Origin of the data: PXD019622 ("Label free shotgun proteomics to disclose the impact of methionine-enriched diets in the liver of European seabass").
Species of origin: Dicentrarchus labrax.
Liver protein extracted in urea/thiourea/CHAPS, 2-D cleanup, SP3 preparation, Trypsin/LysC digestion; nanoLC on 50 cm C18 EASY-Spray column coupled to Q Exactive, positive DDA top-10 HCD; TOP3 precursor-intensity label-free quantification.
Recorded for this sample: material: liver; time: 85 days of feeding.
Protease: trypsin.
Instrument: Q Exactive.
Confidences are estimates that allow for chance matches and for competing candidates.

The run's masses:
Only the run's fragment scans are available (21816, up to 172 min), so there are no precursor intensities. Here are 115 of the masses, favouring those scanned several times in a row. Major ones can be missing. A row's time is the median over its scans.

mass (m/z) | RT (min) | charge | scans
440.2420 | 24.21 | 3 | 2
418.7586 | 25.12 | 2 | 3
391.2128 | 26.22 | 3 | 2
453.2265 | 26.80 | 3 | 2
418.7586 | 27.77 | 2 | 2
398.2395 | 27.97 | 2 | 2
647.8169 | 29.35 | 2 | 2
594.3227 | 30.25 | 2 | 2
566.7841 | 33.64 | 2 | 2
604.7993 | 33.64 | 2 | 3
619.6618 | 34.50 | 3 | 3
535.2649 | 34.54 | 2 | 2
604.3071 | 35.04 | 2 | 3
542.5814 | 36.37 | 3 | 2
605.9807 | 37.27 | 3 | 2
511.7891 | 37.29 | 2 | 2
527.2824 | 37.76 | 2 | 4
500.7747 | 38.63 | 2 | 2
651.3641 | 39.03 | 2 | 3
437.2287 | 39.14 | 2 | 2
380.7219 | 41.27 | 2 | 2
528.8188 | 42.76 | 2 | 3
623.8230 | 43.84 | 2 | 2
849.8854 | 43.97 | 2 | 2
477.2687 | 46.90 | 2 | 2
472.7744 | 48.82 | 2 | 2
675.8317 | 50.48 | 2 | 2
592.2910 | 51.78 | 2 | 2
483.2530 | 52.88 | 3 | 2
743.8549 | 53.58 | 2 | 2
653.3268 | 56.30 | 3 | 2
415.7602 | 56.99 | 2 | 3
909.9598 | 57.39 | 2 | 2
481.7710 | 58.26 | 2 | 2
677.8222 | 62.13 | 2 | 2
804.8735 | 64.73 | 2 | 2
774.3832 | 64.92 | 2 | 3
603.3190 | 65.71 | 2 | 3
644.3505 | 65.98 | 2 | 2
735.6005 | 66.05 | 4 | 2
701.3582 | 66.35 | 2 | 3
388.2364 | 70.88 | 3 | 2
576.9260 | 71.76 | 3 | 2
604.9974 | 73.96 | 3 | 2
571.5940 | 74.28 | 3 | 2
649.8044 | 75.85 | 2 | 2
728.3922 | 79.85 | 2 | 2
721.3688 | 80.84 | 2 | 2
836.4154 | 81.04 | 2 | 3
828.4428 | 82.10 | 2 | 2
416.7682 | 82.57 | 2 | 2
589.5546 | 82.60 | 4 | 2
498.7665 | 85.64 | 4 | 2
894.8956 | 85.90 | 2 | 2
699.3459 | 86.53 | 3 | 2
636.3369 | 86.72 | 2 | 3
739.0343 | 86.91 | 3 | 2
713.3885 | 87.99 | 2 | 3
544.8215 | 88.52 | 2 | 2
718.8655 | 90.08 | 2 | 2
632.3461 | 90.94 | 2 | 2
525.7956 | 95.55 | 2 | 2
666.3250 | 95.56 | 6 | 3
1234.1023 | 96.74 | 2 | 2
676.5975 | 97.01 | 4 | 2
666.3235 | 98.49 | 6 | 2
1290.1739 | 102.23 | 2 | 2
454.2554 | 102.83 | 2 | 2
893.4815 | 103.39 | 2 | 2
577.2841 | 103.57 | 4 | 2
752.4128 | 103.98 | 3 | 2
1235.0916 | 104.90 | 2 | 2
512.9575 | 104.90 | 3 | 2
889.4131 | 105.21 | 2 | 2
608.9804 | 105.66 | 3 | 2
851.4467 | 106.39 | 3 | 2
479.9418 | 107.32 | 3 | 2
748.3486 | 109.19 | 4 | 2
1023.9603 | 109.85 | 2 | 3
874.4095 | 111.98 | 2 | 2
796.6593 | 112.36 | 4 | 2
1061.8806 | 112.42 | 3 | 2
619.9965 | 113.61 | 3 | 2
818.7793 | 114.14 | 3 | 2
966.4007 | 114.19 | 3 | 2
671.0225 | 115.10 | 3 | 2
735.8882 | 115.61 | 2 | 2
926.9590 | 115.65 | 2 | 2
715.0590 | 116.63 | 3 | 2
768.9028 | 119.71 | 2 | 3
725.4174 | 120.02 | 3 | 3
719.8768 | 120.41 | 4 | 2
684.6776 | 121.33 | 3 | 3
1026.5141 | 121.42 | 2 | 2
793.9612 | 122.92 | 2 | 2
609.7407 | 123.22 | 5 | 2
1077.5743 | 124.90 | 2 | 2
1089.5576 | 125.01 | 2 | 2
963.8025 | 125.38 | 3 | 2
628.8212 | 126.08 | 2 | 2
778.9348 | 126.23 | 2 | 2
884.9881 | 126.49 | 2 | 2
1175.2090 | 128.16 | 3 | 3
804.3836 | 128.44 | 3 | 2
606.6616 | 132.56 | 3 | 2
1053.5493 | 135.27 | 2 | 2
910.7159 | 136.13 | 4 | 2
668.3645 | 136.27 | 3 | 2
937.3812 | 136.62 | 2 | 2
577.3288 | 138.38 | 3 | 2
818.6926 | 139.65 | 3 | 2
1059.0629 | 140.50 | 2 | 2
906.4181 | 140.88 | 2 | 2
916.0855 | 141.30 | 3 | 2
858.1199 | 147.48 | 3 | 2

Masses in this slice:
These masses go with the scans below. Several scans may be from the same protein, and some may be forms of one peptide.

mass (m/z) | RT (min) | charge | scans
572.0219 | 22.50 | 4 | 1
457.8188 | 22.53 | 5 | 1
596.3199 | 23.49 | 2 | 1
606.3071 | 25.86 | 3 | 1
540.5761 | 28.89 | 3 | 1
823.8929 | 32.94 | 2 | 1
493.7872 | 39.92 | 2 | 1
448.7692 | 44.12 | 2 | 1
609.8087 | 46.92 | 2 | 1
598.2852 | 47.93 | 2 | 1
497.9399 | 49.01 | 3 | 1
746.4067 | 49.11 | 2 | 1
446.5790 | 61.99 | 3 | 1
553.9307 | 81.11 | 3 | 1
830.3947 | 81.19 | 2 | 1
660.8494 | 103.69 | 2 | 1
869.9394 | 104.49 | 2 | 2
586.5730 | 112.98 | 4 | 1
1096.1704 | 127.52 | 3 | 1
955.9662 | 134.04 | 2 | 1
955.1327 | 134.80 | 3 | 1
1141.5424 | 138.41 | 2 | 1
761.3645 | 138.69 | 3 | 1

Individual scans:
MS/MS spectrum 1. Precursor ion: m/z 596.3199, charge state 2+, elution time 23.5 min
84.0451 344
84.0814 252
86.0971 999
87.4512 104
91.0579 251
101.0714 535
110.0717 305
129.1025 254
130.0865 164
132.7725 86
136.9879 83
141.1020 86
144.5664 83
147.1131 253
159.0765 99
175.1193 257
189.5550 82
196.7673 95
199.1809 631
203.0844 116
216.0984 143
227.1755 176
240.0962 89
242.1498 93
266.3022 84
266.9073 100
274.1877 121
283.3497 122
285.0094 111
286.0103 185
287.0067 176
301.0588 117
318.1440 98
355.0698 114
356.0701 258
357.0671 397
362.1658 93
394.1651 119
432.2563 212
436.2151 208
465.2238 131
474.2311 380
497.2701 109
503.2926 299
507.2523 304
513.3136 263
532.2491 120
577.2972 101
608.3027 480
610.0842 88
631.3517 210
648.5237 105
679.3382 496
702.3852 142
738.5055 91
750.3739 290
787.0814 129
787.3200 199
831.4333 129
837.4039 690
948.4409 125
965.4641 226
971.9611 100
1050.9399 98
Explained peaks: 175.12 [y1 +R], 436.22 [y4 +SSS], 507.25 [y5 +A], 608.30 [y6 +T], 679.34 [y7 +A], 750.37 [y8 +A], 837.40 [y9 +S], 965.46 [y10 +Q], 227.18 [b2 +LL], 948.44 [y10-NH3], 474.23 [y10-H2O++], 199.18 [a2], 84.05 [immonium Q-NH3], 86.10 [immonium L/I], 101.07 [immonium Q]
Top hit: LLQSAATASSSR
Probability correct: 99%
From: Lamin A/C (LOC127367327, A0A8C4EMZ1)

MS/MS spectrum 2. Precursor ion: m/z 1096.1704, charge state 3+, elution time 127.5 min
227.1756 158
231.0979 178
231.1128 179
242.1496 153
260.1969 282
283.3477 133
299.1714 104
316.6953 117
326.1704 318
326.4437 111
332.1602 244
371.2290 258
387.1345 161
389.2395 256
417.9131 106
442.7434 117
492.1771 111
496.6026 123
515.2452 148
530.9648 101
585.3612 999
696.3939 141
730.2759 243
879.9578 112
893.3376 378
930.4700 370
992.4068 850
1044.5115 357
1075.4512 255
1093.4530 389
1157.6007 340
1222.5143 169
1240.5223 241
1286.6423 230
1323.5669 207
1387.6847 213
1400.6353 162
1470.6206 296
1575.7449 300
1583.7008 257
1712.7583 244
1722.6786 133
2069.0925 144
Explained peaks: 260.20 [y2 +IK], 389.24 [y3 +E], 585.36 [y5 +PV], 930.47 [y8 +GC(cam)Q], 1044.51 [y9 +N], 1157.60 [y10 +L], 1286.64 [y11 +E], 1387.68 [y12 +T], 1575.74 [y14 +GM], 730.28 [b7], 893.34 [b8 +Y], 992.41 [b9 +V], 1093.45 [b10 +T], 1240.52 [b11 +F], 1470.62 [b13 +TE], 1583.70 [b14 +I], 371.23 [y3-H2O], 696.39 [y6-NH3], 1075.45 [b10-H2O], 1222.51 [b11-H2O], 1323.57 [b12-H2O], 231.10 [internal-TE], 242.15 [internal-IQ], 299.17 [internal-IQG], 326.17 [internal-PVE]
Top hit: HGFESGDYVTFTEIQGMTELNGC(cam)QPVEIK
Probability correct: 99%
From: E1 ubiquitin-activating enzyme (A0A8C4HKC1)

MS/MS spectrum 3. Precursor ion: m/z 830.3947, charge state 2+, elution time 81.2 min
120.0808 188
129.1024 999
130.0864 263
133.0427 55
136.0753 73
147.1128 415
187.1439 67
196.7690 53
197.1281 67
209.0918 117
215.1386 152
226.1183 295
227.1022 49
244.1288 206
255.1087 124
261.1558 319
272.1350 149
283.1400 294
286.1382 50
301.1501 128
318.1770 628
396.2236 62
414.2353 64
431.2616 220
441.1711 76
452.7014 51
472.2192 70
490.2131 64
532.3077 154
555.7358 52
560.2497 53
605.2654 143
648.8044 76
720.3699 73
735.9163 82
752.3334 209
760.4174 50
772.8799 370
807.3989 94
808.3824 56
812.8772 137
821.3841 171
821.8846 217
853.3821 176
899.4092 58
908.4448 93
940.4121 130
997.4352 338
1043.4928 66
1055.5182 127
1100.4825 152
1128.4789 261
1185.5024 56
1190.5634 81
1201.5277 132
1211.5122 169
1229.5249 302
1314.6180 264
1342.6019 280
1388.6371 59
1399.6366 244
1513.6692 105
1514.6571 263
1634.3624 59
Explained peaks: 147.11 [y1 +K], 261.16 [y2 +N], 318.18 [y3 +G], 431.26 [y4 +L], 532.31 [y5 +T], 720.37 [y7 +GM], 807.40 [y8 +S], 908.44 [y9 +T], 1055.52 [y10 +F], 1388.64 [y13 +EGF], 772.88 [y14++ +R], 272.14 [b2 +DR], 605.27 [b5 +EGF], 752.33 [b6 +F], 853.38 [b7 +T], 940.41 [b8 +S], 997.44 [b9 +G], 1128.48 [b10 +M], 1229.52 [b11 +T], 1342.60 [b12 +L], 1399.64 [b13 +G], 1513.67 [b14 +N], 129.10 [y1-H2O], 130.09 [y1-NH3], 244.13 [y2-NH3], 301.15 [y3-NH3], 414.24 [y4-NH3], 255.11 [b2-NH3], 441.17 [b4-NH3], 490.21 [b9-H2O++], 555.74 [b10-H2O++], 1211.51 [b11-H2O], 1100.48 [a10], 1201.53 [a11], 1314.62 [a12], 821.38 [precursor-H2O++], 821.88 [precursor-NH3++], 187.14 [internal-TL-CO], 197.13 [internal-TL-H2O], 215.14 [internal-TL], 120.08 [immonium F]
Top hit: DREGFFTSGMTLGNK
Probability correct: 99%
From: Profilin (LOC127349888, A0A8C4E2W3)

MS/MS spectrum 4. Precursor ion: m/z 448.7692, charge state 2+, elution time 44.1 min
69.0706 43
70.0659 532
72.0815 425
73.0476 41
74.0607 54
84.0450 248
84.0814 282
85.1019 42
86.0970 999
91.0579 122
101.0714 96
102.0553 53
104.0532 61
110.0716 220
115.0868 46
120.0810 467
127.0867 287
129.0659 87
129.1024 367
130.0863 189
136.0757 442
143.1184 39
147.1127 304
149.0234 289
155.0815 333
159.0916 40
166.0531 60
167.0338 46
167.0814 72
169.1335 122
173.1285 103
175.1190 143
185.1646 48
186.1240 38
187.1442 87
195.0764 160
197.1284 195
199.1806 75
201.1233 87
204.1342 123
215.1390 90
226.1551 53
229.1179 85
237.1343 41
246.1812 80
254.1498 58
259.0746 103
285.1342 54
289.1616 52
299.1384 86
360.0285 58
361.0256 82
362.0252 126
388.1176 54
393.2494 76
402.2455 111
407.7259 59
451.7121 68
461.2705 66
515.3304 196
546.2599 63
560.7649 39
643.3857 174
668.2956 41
Explained peaks: 175.12 [y1 +R], 289.16 [y2 +N], 402.25 [y3 +L], 515.33 [y4 +I], 643.39 [y5 +Q], 155.08 [b2 +GP], 254.15 [b3 +V], 127.09 [a2], 226.16 [a3], 70.07 [immonium P], 72.08 [immonium V], 84.05 [immonium Q-NH3], 86.10 [immonium L/I], 101.07 [immonium Q]
Top hit: GPVQILNR
Probability correct: 99%
From: DNA-directed RNA polymerase subunit beta (LOC127374471, A0A8C4H4W6)

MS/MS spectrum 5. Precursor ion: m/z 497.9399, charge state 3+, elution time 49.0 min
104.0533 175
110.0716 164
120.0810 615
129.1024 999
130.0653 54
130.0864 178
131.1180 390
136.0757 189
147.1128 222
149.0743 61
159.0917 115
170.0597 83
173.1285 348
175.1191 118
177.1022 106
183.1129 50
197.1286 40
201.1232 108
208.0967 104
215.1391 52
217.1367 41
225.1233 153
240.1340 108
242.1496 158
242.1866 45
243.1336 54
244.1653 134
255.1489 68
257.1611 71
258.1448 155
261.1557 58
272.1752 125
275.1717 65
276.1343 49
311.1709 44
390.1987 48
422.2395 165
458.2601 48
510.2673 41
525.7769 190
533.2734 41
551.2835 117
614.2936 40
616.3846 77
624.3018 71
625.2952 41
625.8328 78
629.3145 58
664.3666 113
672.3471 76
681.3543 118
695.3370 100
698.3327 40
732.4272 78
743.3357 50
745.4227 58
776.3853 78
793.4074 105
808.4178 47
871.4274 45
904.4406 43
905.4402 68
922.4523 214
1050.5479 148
Explained peaks: 147.11 [y1 +K], 275.17 [y2 +Q], 422.24 [y3 +F], 551.28 [y4 +E], 664.37 [y5 +L], 793.41 [y6 +E], 922.45 [y7 +E], 1050.55 [y8 +K], 525.78 [y8++], 625.83 [y10++ +TV], 242.15 [b2 +LQ], 129.10 [y1-H2O], 130.09 [y1-NH3], 257.16 [y2-H2O], 258.14 [y2-NH3], 533.27 [y4-H2O], 776.39 [y6-NH3], 904.44 [y7-H2O], 681.35 [y11-NH3++], 225.12 [b2-NH3], 458.26 [internal-TVKE], 120.08 [immonium F]
Top hit: LQTVKEELEFQK
Probability correct: 99%
From: Lamin A/C (LOC127367327, A0A8C4EMZ1)

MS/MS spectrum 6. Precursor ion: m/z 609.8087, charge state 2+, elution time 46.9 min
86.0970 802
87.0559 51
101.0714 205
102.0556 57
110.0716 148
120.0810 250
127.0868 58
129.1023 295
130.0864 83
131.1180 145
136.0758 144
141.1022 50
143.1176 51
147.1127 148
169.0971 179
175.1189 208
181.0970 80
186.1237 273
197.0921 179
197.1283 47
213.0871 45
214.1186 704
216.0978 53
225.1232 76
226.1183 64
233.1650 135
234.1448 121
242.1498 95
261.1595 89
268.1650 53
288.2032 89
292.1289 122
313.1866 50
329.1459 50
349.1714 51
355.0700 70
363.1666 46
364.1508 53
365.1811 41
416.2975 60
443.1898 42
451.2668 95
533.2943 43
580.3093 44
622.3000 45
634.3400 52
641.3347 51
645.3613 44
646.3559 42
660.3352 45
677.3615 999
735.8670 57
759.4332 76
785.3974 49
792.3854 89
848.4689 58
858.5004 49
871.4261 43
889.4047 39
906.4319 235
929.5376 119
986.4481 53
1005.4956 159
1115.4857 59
Explained peaks: 175.12 [y1 +R], 288.20 [y2 +I], 451.27 [y3 +Y], 580.31 [y4 +E], 677.36 [y5 +P], 792.39 [y6 +D], 906.43 [y7 +N], 1005.50 [y8 +V], 214.12 [b2 +VN], 313.19 [b3 +V], 660.34 [y5-NH3], 889.40 [y7-NH3], 197.09 [b2-NH3], 186.12 [a2], 213.09 [internal-DP], 329.15 [internal-VND], 443.19 [internal-NVND], 86.10 [immonium L/I], 87.06 [immonium N], 102.06 [immonium E], 136.08 [immonium Y]
Top hit: VNVNDPEYIR
Probability correct: 99%
From: Adducin 3 (A0A8P4GEP0)

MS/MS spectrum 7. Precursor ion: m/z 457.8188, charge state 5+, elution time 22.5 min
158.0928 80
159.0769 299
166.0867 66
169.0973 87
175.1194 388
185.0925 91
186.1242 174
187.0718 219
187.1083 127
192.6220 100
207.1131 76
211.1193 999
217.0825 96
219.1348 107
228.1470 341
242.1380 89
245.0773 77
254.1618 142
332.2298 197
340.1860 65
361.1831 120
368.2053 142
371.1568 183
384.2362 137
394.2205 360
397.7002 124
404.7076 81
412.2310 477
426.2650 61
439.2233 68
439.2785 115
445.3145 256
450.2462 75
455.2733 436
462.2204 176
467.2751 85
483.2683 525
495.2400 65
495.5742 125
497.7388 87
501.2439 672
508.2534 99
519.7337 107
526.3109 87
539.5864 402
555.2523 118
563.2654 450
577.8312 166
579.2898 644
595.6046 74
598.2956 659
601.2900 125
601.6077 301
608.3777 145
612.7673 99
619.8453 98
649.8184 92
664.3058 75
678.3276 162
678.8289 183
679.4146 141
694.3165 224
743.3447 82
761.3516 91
Explained peaks: 175.12 [y1 +R], 361.18 [y3 +GE], 508.25 [y4 +F], 579.29 [y5 +A], 694.32 [y6 +D], 439.22 [y11+++], 501.24 [y13+++ +EG], 539.59 [y14+++ +D], 563.27 [y15+++ +A], 601.61 [y16+++ +D], 228.15 [b2 +AR], 412.23 [b4 +PS], 483.27 [b5 +A], 242.14 [b5++], 598.30 [b6 +D], 158.09 [y1-NH3], 601.29 [y10-NH3++], 649.82 [y11-NH3++], 678.33 [y12-NH3++], 211.12 [b2-NH3], 394.22 [b4-H2O], 384.24 [a4], 455.27 [a5], 159.08 [internal-SA], 185.09 [internal-PS], 187.07 [internal-AD], 217.08 [internal-DE-CO], 245.08 [internal-DE], 254.16 [internal-RP], 371.16 [internal-PSAD], 678.83 [y12-NH3++ M+1]
Top hit: ARPSADADEGPPRRDDAFGER
Probability correct: 99%
From: Eukaryotic translation initiation factor 4B (EIF4BB, E6ZFG9)

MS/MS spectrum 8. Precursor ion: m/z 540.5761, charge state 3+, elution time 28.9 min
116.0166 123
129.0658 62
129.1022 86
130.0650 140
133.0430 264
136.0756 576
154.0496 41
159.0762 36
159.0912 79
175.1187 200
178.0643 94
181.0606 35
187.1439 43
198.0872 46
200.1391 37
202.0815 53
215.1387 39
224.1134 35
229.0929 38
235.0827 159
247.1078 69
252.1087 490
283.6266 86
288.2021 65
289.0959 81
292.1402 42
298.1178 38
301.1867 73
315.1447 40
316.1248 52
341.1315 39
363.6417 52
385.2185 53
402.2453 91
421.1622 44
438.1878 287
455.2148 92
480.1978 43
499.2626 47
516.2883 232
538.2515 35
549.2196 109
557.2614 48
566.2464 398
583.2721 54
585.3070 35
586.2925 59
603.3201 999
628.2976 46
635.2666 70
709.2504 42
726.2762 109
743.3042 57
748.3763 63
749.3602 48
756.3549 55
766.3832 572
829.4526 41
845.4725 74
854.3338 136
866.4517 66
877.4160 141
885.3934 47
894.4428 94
Explained peaks: 175.12 [y1 +R], 288.20 [y2 +I], 402.25 [y3 +N], 516.29 [y4 +N], 603.32 [y5 +S], 766.38 [y6 +Y], 894.44 [y7 +Q], 252.11 [b2 +NH], 438.19 [b3 +W], 566.25 [b4 +Q], 283.63 [b4++], 726.28 [b5 +C(cam)], 363.64 [b5++], 854.33 [b6 +Q], 385.22 [y3-NH3], 499.26 [y4-NH3], 585.31 [y5-H2O], 586.29 [y5-NH3], 748.38 [y6-H2O], 749.36 [y6-NH3], 877.42 [y7-NH3], 235.08 [b2-NH3], 421.16 [b3-NH3], 549.22 [b4-NH3], 709.25 [b5-NH3], 224.11 [a2], 538.25 [a4], 202.08 [internal-SN], 229.09 [internal-NN], 289.10 [internal-QC(cam)], 315.14 [internal-WQ], 316.12 [internal-SNN], 133.04 [immonium C(cam)], 136.08 [immonium Y], 159.09 [immonium W]
Top hit: NHWQC(cam)QYSNNIR
Probability correct: 99%
From: E1 ubiquitin-activating enzyme (A0A8C4HKC1)

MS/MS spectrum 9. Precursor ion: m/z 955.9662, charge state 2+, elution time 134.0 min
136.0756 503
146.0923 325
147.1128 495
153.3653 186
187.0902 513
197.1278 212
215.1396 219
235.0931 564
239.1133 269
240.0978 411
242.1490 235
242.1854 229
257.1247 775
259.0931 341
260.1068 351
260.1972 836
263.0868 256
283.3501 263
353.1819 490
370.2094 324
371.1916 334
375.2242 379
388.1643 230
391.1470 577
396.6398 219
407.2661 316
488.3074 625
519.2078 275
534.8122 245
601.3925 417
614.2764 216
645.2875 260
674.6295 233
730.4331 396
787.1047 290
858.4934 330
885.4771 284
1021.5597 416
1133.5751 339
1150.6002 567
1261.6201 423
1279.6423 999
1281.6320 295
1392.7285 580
Explained peaks: 147.11 [y1 +K], 260.20 [y2 +I], 375.22 [y3 +D], 488.31 [y4 +L], 601.39 [y5 +L], 730.43 [y6 +E], 858.49 [y7 +Q], 1021.56 [y8 +Y], 1150.60 [y9 +E], 1279.64 [y10 +E], 1392.73 [y11 +L], 263.09 [b2 +MM], 391.15 [b3 +Q], 519.21 [b4 +Q], 242.19 [y2-H2O], 1133.58 [y9-NH3], 614.28 [b5-H2O], 235.09 [a2], 242.15 [internal-QL], 257.12 [internal-QQ], 259.09 [internal-EE], 260.11 [internal-MQ], 353.18 [internal-QLE-H2O], 370.21 [internal-QQL], 371.19 [internal-QLE], 388.16 [internal-MQQ], 136.08 [immonium Y]
Top hit: MMQQLEEYQELLDIK
Probability correct: 99%
From: Lamin A/C (LOC127367327, A0A8C4EMZ1)

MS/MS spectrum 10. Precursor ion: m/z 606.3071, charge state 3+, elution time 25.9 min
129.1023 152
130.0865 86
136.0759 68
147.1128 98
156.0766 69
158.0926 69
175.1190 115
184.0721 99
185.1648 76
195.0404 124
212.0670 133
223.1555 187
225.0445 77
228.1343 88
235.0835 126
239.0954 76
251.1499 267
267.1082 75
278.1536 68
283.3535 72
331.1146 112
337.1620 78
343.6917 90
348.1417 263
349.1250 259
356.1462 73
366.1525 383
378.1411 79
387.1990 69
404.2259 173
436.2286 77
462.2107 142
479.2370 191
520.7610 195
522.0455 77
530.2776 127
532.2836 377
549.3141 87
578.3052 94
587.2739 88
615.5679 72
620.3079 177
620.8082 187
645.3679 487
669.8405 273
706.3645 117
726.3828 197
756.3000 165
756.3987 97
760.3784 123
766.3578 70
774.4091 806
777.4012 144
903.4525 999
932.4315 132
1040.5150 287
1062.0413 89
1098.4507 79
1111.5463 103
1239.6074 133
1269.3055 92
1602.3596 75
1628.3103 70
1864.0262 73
Explained peaks: 175.12 [y1 +R], 404.23 [y3 +QT], 532.28 [y4 +Q], 645.37 [y5 +L], 774.41 [y6 +E], 903.45 [y7 +E], 1040.52 [y8 +H], 520.76 [y8++], 1111.55 [y9 +A], 1239.61 [y11 +GA], 620.31 [y11++], 669.84 [y12++ +V], 726.38 [y13++ +L], 530.28 [y14+++ +H], 366.15 [b3 +NNH], 479.24 [b4 +L], 578.31 [b5 +V], 706.36 [b7 +GA], 777.40 [b8 +A], 158.09 [y1-NH3], 387.20 [y3-NH3], 756.40 [y6-H2O], 212.07 [b2-NH3], 348.14 [b3-H2O], 349.13 [b3-NH3], 462.21 [b4-NH3], 760.38 [b8-NH3], 223.16 [internal-HL-CO], 228.13 [internal-VGA], 251.15 [internal-HL], 267.11 [internal-HE], 337.16 [internal-GAAH], 620.81 [y11++ M+1]
Top hit: NNHLVGAAHEELQQTR
Probability correct: 99%
From: Lamin A/C (LOC127367327, A0A8C4EMZ1)

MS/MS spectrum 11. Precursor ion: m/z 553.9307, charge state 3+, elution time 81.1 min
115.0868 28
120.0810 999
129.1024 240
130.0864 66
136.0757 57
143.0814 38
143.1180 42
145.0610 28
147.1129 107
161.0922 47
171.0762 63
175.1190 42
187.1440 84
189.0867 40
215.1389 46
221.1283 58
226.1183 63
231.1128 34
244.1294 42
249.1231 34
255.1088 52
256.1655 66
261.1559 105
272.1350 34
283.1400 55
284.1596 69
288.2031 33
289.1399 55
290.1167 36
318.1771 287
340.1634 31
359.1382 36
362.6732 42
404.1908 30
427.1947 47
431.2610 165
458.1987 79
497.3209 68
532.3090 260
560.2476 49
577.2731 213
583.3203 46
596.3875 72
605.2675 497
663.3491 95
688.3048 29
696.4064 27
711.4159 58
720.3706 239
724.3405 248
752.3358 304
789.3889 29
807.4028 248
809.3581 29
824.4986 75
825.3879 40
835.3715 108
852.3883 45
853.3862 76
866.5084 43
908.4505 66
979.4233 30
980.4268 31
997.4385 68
The same neutral mass as scan 3, at another charge and at about the same time. Shared peaks include that scan's y1, y2, y3, y4, y5, y7, y8 and y9.
Explained peaks: 147.11 [y1 +K], 261.16 [y2 +N], 318.18 [y3 +G], 431.26 [y4 +L], 532.31 [y5 +T], 663.35 [y6 +M], 720.37 [y7 +G], 807.40 [y8 +S], 908.45 [y9 +T], 272.14 [b2 +DR], 458.20 [b4 +EG], 605.27 [b5 +F], 752.34 [b6 +F], 853.39 [b7 +T], 427.19 [b7++], 997.44 [b9 +SG], 129.10 [y1-H2O], 130.09 [y1-NH3], 244.13 [y2-NH3], 789.39 [y8-H2O], 255.11 [b2-NH3], 835.37 [b7-H2O], 979.42 [b9-H2O], 577.27 [a5], 724.34 [a6], 825.39 [a7], 145.06 [internal-SG], 161.09 [internal-TS-CO], 171.08 [internal-TS-H2O], 187.14 [internal-TL-CO], 189.09 [internal-TS], 215.14 [internal-TL], 221.13 [internal-FT-CO], 231.11 [internal-FT-H2O], 249.12 [internal-FT], 290.12 [internal-GMT], 120.08 [immonium F], 980.43 [b9-H2O M+1]
Top hit: DREGFFTSGMTLGNK
Probability correct: 99%
From: Profilin (LOC127349888, A0A8C4E2W3)

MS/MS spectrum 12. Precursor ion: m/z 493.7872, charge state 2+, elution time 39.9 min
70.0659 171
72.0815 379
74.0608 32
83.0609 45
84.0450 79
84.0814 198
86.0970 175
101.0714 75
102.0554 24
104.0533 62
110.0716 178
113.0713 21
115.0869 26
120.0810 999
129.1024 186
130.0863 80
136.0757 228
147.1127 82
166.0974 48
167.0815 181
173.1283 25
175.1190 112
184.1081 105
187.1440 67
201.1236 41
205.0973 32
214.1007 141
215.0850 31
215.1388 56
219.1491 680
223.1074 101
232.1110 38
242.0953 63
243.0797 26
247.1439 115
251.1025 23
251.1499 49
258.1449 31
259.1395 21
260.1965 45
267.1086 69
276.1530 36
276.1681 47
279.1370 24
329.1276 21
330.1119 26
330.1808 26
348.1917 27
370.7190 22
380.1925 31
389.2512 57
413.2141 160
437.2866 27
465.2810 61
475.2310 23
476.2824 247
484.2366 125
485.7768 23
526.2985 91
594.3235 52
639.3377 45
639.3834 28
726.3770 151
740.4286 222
Explained peaks: 147.11 [y1 +K], 276.15 [y2 +E], 413.21 [y3 +H], 526.30 [y4 +L], 639.38 [y5 +L], 740.43 [y6 +T], 370.72 [y6++], 247.14 [b2 +FV], 348.19 [b3 +T], 129.10 [y1-H2O], 130.09 [y1-NH3], 258.14 [y2-H2O], 330.18 [b3-H2O], 219.15 [a2], 173.13 [internal-VT-CO], 187.14 [internal-TL-CO], 201.12 [internal-VT], 215.14 [internal-TL], 251.15 [internal-LH], 267.11 [internal-HE], 380.19 [internal-LHE], 465.28 [internal-TLLH], 72.08 [immonium V], 74.06 [immonium T], 84.05 [immonium E-H2O], 84.08 [immonium K-NH3], 86.10 [immonium L/I], 102.06 [immonium E], 110.07 [immonium H], 120.08 [immonium F]
Top hit: FVTLLHEK
Probability correct: 99%
From: Receptor expression-enhancing protein (A0A8C4FA29)

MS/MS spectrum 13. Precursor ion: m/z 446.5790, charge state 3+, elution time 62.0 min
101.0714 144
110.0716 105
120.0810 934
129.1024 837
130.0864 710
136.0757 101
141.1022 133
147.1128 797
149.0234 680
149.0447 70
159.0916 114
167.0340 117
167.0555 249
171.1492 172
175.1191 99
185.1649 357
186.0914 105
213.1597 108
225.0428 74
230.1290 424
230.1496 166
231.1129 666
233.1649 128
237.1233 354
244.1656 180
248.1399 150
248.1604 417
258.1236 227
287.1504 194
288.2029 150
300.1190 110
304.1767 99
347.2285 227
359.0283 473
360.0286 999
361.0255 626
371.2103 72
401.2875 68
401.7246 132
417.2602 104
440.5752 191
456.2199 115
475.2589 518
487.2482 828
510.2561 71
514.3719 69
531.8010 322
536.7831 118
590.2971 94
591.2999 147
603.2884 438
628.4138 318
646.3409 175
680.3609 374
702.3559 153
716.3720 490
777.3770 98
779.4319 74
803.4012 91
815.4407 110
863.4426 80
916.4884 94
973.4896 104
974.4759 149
Explained peaks: 147.11 [y1 +K], 248.16 [y2 +T], 347.23 [y3 +V], 646.34 [y6 +PSD], 401.72 [y7++ +R], 475.26 [y8++ +F], 531.80 [y9++ +L], 129.10 [y1-H2O], 130.09 [y1-NH3], 230.15 [y2-H2O], 258.12 [b2-H2O], 371.21 [b3-H2O], 973.49 [b8-H2O], 974.48 [b8-NH3], 487.25 [b8-H2O++], 536.78 [b9-H2O++], 101.07 [a1], 248.14 [a2], 440.58 [precursor-H2O+++], 300.12 [internal-PSD], 417.26 [internal-LFR], 456.22 [internal-RPSD], 120.08 [immonium F]
Top hit: QFLFRPSDVTK
Probability correct: 99%
From: E1 ubiquitin-activating enzyme (A0A8C4HKC1)

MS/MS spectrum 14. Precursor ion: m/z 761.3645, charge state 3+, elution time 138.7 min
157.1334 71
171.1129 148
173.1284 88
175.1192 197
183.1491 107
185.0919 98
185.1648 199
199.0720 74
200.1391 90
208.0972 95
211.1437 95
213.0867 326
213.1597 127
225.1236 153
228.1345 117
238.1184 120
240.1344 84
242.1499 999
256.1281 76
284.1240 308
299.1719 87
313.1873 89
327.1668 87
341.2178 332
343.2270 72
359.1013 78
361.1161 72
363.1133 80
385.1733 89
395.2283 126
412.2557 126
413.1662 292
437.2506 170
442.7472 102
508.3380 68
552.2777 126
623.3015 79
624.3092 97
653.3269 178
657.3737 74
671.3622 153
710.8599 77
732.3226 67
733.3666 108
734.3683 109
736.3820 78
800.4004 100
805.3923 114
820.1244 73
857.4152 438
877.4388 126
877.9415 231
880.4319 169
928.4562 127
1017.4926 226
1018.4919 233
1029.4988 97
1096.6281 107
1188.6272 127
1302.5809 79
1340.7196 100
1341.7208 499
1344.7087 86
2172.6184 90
Explained peaks: 175.12 [y1 +R], 437.25 [y3 +YV], 552.28 [y4 +D], 653.33 [y5 +T], 327.17 [y5++], 800.40 [y6 +F], 857.42 [y7 +G], 928.46 [y8 +A], 1029.50 [y9 +T], 213.16 [b2 +VL], 185.16 [a2]
Top hit: VLGPYTFSIC(cam)DTAGFTDYVR
Probability correct: 90%
From: E1 ubiquitin-activating enzyme (A0A8C4HKC1)

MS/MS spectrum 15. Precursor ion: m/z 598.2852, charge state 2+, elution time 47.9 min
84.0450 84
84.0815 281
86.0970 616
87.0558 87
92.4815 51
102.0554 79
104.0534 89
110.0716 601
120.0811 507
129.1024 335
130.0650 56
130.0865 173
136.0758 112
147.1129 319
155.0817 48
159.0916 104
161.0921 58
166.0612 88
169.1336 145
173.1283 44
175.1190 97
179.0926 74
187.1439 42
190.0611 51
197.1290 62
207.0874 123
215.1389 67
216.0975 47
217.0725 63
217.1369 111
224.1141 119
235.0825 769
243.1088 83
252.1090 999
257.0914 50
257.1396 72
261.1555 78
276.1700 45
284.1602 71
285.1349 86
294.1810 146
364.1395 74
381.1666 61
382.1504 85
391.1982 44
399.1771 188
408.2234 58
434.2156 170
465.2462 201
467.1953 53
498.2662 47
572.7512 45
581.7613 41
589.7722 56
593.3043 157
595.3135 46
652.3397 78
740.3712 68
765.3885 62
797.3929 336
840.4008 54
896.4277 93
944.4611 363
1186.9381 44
Explained peaks: nothing assigned
Top hit: not identified

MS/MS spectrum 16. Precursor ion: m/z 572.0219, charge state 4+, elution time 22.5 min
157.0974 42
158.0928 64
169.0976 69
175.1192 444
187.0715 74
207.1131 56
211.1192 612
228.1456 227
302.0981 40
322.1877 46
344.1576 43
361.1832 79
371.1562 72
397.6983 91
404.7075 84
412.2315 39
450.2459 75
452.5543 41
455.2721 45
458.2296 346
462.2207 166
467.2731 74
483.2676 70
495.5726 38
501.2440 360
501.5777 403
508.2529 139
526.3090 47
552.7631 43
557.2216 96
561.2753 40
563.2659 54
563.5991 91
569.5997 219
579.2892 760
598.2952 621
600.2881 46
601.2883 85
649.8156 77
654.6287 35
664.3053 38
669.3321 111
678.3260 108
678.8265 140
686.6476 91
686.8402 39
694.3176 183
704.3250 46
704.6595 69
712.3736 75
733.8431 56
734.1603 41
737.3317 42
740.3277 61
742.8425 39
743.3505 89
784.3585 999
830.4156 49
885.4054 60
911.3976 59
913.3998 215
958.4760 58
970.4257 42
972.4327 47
The same neutral mass as scan 7, in a different charge state and at about the same time. The peaks in common include scan 7's b6, y1, y3, y4, y5, y6, y13+++ and y15+++.
Explained peaks: 175.12 [y1 +R], 361.18 [y3 +GE], 508.25 [y4 +F], 579.29 [y5 +A], 694.32 [y6 +D], 561.28 [y9++ +RRD], 686.84 [y12++ +GPP], 458.23 [y12+++], 501.24 [y13+++ +E], 563.27 [y15+++ +AD], 686.65 [y19+++], 228.15 [b2 +AR], 412.23 [b4 +PS], 483.27 [b5 +A], 598.30 [b6 +D], 669.33 [b7 +A], 784.36 [b8 +D], 913.40 [b9 +E], 970.43 [b10 +G], 569.60 [b16+++], 704.33 [b20+++], 158.09 [y1-NH3], 344.16 [y3-NH3], 552.76 [y9-NH3++], 601.29 [y10-NH3++], 649.82 [y11-NH3++], 678.33 [y12-NH3++], 742.84 [y13-NH3++], 972.43 [y18-NH3++], 211.12 [b2-NH3], 455.27 [a5], 885.41 [a9], 187.07 [internal-AD], 302.10 [internal-DAD], 371.16 [internal-PSAD], 557.22 [internal-PSADAD], 501.58 [y13+++ M+1], 563.60 [y15+++ M+1], 678.83 [y12-NH3++ M+1], 704.66 [b20+++ M+1]
Top hit: ARPSADADEGPPRRDDAFGER
Probability correct: 99%
From: Eukaryotic translation initiation factor 4B (EIF4BB, E6ZFG9)

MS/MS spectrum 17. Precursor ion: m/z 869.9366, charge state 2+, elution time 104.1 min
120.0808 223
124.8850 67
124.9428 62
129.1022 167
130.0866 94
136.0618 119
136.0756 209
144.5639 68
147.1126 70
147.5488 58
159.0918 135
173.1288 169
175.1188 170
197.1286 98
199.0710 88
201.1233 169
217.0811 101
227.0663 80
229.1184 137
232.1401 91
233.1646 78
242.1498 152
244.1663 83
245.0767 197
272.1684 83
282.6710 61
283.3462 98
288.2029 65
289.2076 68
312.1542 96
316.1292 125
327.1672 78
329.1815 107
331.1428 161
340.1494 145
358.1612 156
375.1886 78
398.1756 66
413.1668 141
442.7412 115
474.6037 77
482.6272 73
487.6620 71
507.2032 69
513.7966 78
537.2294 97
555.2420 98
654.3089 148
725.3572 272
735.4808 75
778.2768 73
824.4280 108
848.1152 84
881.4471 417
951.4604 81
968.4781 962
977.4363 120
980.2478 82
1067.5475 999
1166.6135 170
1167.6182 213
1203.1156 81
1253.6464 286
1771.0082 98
Explained peaks: 175.12 [y1 +R], 725.36 [y6], 824.43 [y7 +V], 881.45 [y8 +G], 968.48 [y9 +S], 1067.55 [y10 +V], 1166.61 [y11 +V], 1253.65 [y12 +S], 245.08 [b2 +ED], 358.16 [b3 +I], 951.46 [y9-NH3], 227.07 [b2-H2O], 340.15 [b3-H2O], 555.24 [b5-H2O], 654.31 [b6-H2O], 217.08 [a2], 173.13 [internal-VT-CO], 201.12 [internal-VT], 229.12 [internal-DI], 242.15 [internal-IQ], 329.18 [internal-IQS], 136.08 [immonium Y], 1167.62 [y11 M+1]
Top hit: EDIQSVVSGVTTAYNR
Probability correct: 99%
From: IQ motif containing GTPase activating protein 1 (iqgap1, A0A8P4KGR7)

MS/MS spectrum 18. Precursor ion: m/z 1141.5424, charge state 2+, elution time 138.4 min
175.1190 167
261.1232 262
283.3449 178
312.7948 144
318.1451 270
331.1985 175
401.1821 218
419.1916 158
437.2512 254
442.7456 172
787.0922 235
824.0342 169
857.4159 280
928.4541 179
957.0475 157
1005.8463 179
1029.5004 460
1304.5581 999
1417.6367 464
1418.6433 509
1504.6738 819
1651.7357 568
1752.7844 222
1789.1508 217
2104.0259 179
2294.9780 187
The same neutral mass as scan 14, at another charge and at about the same time. The peaks in common include scan 14's y1, y3, y7, y8 and y9.
Explained peaks: 175.12 [y1 +R], 437.25 [y3 +YV], 857.42 [y7], 928.45 [y8 +A], 1029.50 [y9 +T], 1304.56 [y11 +C(cam)D], 1417.64 [y12 +I], 1504.67 [y13 +S], 1651.74 [y14 +F], 1752.78 [y15 +T], 261.12 [internal-PY], 318.15 [internal-GPY], 419.19 [internal-GPYT], 1418.64 [y12 M+1]
Top hit: VLGPYTFSIC(cam)DTAGFTDYVR
Probability correct: 99%
From: E1 ubiquitin-activating enzyme (A0A8C4HKC1)

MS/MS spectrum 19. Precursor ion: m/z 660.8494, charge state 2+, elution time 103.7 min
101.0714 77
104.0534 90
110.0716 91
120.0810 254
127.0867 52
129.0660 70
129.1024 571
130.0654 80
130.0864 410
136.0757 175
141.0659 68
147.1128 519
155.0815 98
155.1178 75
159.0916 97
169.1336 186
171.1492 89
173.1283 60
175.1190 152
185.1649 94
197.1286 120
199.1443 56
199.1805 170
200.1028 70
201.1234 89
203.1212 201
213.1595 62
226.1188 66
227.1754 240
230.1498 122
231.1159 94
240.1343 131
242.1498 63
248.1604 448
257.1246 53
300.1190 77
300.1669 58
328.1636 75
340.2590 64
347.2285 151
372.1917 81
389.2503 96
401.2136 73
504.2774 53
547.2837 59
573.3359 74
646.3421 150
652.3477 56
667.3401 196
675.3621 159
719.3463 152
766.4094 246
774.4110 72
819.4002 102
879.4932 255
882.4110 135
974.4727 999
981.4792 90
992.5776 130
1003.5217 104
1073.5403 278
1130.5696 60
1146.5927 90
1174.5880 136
Relative to scan 13, the neutral mass is about 17.03 Da lighter. The peaks in common include scan 13's y1, y2, y3 and y6.
Explained peaks: 147.11 [y1 +K], 248.16 [y2 +T], 347.23 [y3 +V], 646.34 [y6 +PSD], 372.19 [b3 +(pyro)-QFL], 675.36 [b5 +FR], 974.47 [b8 +PSD], 1073.54 [b9 +V], 1174.59 [b10 +T], 129.10 [y1-H2O], 130.09 [y1-NH3], 230.15 [y2-H2O], 231.12 [a2], 1146.59 [a10], 173.13 [internal-VT-CO], 201.12 [internal-VT], 300.12 [internal-PSD], 101.07 [immonium Q], 120.08 [immonium F]
Top hit: (pyro)-QFLFRPSDVTK
Probability correct: 98%
From: E1 ubiquitin-activating enzyme (A0A8C4HKC1)

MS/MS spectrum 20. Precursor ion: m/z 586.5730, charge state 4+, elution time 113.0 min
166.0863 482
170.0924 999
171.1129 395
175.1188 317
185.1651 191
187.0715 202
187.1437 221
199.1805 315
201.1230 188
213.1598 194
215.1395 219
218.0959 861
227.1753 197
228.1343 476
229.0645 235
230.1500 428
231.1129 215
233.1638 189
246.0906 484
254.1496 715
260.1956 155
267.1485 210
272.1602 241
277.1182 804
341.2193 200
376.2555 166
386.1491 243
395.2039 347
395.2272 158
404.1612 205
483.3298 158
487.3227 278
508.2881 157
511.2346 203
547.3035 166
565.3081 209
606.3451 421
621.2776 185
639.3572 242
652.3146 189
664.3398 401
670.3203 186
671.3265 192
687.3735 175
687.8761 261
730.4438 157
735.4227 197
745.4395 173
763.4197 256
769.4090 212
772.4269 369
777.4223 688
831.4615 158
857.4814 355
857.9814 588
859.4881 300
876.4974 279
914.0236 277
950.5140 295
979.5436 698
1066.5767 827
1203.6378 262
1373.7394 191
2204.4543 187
Explained peaks: 376.26 [y3 +TKK], 606.35 [y5 +TE], 769.41 [y6 +Y], 979.54 [y8 +PL], 1066.58 [y9 +S], 1203.64 [y10 +H], 1373.74 [y12 +GL], 687.37 [y12++], 772.43 [y14++ +GL], 857.48 [y16++ +GL], 914.02 [y17++ +L], 246.09 [b2 +NM], 404.16 [b4 +GT], 639.36 [b13++], 763.42 [y14-H2O++], 229.06 [b2-NH3], 386.15 [b4-H2O], 670.32 [b7-NH3], 218.10 [a2], 228.13 [internal-GLG], 254.15 [internal-GTL-H2O], 272.16 [internal-GTL], 341.22 [internal-LGLG], 395.20 [internal-GLHS], 687.88 [y12++ M+1], 857.98 [y16++ M+1]
Top hit: NMGTLLGLGLGLHSPLYTETKK
Probability correct: 99%
From: Glucose-6-phosphatase (g6pc1a.1, A0A8P4K324)

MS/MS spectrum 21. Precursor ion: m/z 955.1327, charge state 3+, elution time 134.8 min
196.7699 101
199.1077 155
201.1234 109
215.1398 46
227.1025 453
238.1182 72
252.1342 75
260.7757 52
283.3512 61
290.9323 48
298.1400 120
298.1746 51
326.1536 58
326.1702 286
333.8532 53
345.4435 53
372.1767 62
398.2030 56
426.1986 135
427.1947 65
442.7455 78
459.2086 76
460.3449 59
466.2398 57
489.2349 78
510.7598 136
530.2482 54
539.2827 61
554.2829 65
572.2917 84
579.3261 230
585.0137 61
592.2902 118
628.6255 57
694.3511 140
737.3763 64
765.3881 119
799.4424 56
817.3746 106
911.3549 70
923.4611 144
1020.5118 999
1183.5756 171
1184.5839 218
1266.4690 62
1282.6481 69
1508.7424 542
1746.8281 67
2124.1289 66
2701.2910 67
Explained peaks: 466.24 [y3 +YQR], 579.33 [y4 +L], 694.35 [y5 +D], 765.39 [y6 +A], 923.46 [y8 +SA], 1020.51 [y9 +P], 510.76 [y9++], 1183.58 [y10 +Y], 592.29 [y10++], 1282.65 [y11 +V], 1508.74 [y13 +PE], 201.12 [b2 +TV], 459.21 [b4 +EE], 572.29 [b5 +L], 817.37 [b7 +MN], 554.28 [b5-H2O], 199.11 [internal-PE-CO], 227.10 [internal-PE], 298.14 [internal-PEA], 326.17 [internal-PEV], 372.18 [internal-EEL], 426.20 [internal-PEAQ], 489.23 [internal-PEVY], 539.28 [internal-PEAQL], 1184.58 [y10 M+1]
Top hit: TVEELMNPEAQLPEVYPSAADLYQR
Probability correct: 99%
From: IQ motif containing GTPase activating protein 1 (iqgap1, A0A8P4KGR7)

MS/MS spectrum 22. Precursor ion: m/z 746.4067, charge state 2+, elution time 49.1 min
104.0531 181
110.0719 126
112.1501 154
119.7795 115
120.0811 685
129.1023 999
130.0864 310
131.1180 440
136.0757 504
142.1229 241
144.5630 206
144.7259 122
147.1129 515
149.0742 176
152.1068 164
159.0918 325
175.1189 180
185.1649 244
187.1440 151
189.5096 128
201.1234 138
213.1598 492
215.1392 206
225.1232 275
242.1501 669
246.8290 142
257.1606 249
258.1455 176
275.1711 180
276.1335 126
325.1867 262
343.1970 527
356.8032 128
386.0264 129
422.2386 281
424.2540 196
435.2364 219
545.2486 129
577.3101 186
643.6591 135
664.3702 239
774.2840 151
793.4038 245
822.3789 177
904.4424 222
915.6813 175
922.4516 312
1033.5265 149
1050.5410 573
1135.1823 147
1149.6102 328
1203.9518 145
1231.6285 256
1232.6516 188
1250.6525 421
Same neutral mass as scan 5, in a different charge state and at about the same time. Shared peaks include that scan's b2, y1, y2, y3, y5, y6, y7 and y8.
Explained peaks: 147.11 [y1 +K], 275.17 [y2 +Q], 422.24 [y3 +F], 664.37 [y5 +LE], 793.40 [y6 +E], 922.45 [y7 +E], 1050.54 [y8 +K], 1149.61 [y9 +V], 1250.65 [y10 +T], 242.15 [b2 +LQ], 343.20 [b3 +T], 129.10 [y1-H2O], 130.09 [y1-NH3], 257.16 [y2-H2O], 258.15 [y2-NH3], 904.44 [y7-H2O], 1033.53 [y8-NH3], 1232.65 [y10-H2O], 225.12 [b2-NH3], 325.19 [b3-H2O], 424.25 [b4-H2O], 201.12 [internal-TV], 276.13 [internal-FQ], 120.08 [immonium F]
Top hit: LQTVKEELEFQK
Probability correct: 99%
From: Lamin A/C (LOC127367327, A0A8C4EMZ1)

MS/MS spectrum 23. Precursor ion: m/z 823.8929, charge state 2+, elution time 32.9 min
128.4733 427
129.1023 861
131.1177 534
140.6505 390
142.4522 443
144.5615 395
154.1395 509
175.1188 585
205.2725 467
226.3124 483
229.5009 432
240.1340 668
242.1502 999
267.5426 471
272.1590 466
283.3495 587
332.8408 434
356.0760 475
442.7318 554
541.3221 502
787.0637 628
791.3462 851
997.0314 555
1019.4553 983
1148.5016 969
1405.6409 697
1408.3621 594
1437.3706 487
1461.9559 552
Explained peaks: 175.12 [y1 +R], 791.35 [y6], 1019.46 [y8 +DL], 1148.50 [y9 +E], 1405.64 [y11 +EK], 242.15 [b2 +LQ]
Top hit: LQEKEDLC(cam)NLNDR
Probability correct: 90%
From: Lamin A/C (LOC127367327, A0A8C4EMZ1)

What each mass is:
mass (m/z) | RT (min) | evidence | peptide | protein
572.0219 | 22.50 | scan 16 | ARPSADADEGPPRRDDAFGER | EIF4BB
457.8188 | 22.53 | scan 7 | ARPSADADEGPPRRDDAFGER | EIF4BB
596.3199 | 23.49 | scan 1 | LLQSAATASSSR | Lamin A/C (A0A8C4EMZ1)
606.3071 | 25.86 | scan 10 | NNHLVGAAHEELQQTR | Lamin A/C (A0A8C4EMZ1)
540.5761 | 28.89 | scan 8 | NHWQC(cam)QYSNNIR | E1 ubiquitin-activating enzyme (A0A8C4HKC1)
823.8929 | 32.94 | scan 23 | LQEKEDLC(cam)NLNDR | Lamin A/C (A0A8C4EMZ1)
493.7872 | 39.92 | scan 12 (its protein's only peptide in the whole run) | FVTLLHEK | Receptor expression-enhancing protein (A0A8C4FA29) (rests on one peptide)
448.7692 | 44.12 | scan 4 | GPVQILNR | DNA-directed RNA polymerase subunit beta (A0A8C4H4W6)
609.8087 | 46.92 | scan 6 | VNVNDPEYIR | Adducin 3 (A0A8P4GEP0)
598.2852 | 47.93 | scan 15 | unlabelled | -
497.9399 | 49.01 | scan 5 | LQTVKEELEFQK | Lamin A/C (A0A8C4EMZ1)
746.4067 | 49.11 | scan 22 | LQTVKEELEFQK | Lamin A/C (A0A8C4EMZ1)
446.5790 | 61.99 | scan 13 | QFLFRPSDVTK | E1 ubiquitin-activating enzyme (A0A8C4HKC1)
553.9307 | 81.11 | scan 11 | DREGFFTSGMTLGNK | Profilin (A0A8C4E2W3)
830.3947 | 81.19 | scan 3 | DREGFFTSGMTLGNK | Profilin (A0A8C4E2W3)
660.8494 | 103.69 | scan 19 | (pyro)-QFLFRPSDVTK | E1 ubiquitin-activating enzyme (A0A8C4HKC1)
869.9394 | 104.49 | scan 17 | EDIQSVVSGVTTAYNR | iqgap1
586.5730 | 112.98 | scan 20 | NMGTLLGLGLGLHSPLYTETKK | g6pc1a.1
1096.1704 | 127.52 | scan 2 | HGFESGDYVTFTEIQGMTELNGC(cam)QPVEIK | E1 ubiquitin-activating enzyme (A0A8C4HKC1)
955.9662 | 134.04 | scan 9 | MMQQLEEYQELLDIK | Lamin A/C (A0A8C4EMZ1)
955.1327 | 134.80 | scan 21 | TVEELMNPEAQLPEVYPSAADLYQR | iqgap1
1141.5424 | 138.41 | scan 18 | VLGPYTFSIC(cam)DTAGFTDYVR | E1 ubiquitin-activating enzyme (A0A8C4HKC1)
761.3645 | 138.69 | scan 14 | VLGPYTFSIC(cam)DTAGFTDYVR | E1 ubiquitin-activating enzyme (A0A8C4HKC1)

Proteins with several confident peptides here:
- Scans 1, 5, 9, 10, 22 and 23: 5 peptides of Lamin A/C (LOC127367327, A0A8C4EMZ1). These scans cover residues 25-37, 193-204, 277-292, 348-362 and 410-421 of its 654 residues.
- Scans 2, 8, 13, 14, 18 and 19: 4 peptides of E1 ubiquitin-activating enzyme (A0A8C4HKC1). These scans cover residues 266-314, 542-552 and 738-749 of its 1083 residues.
- Scans 17 and 21: 2 peptides of IQ motif containing GTPase activating protein 1 (iqgap1, A0A8P4KGR7). These scans cover residues 404-428 and 720-735 of its 1653 residues.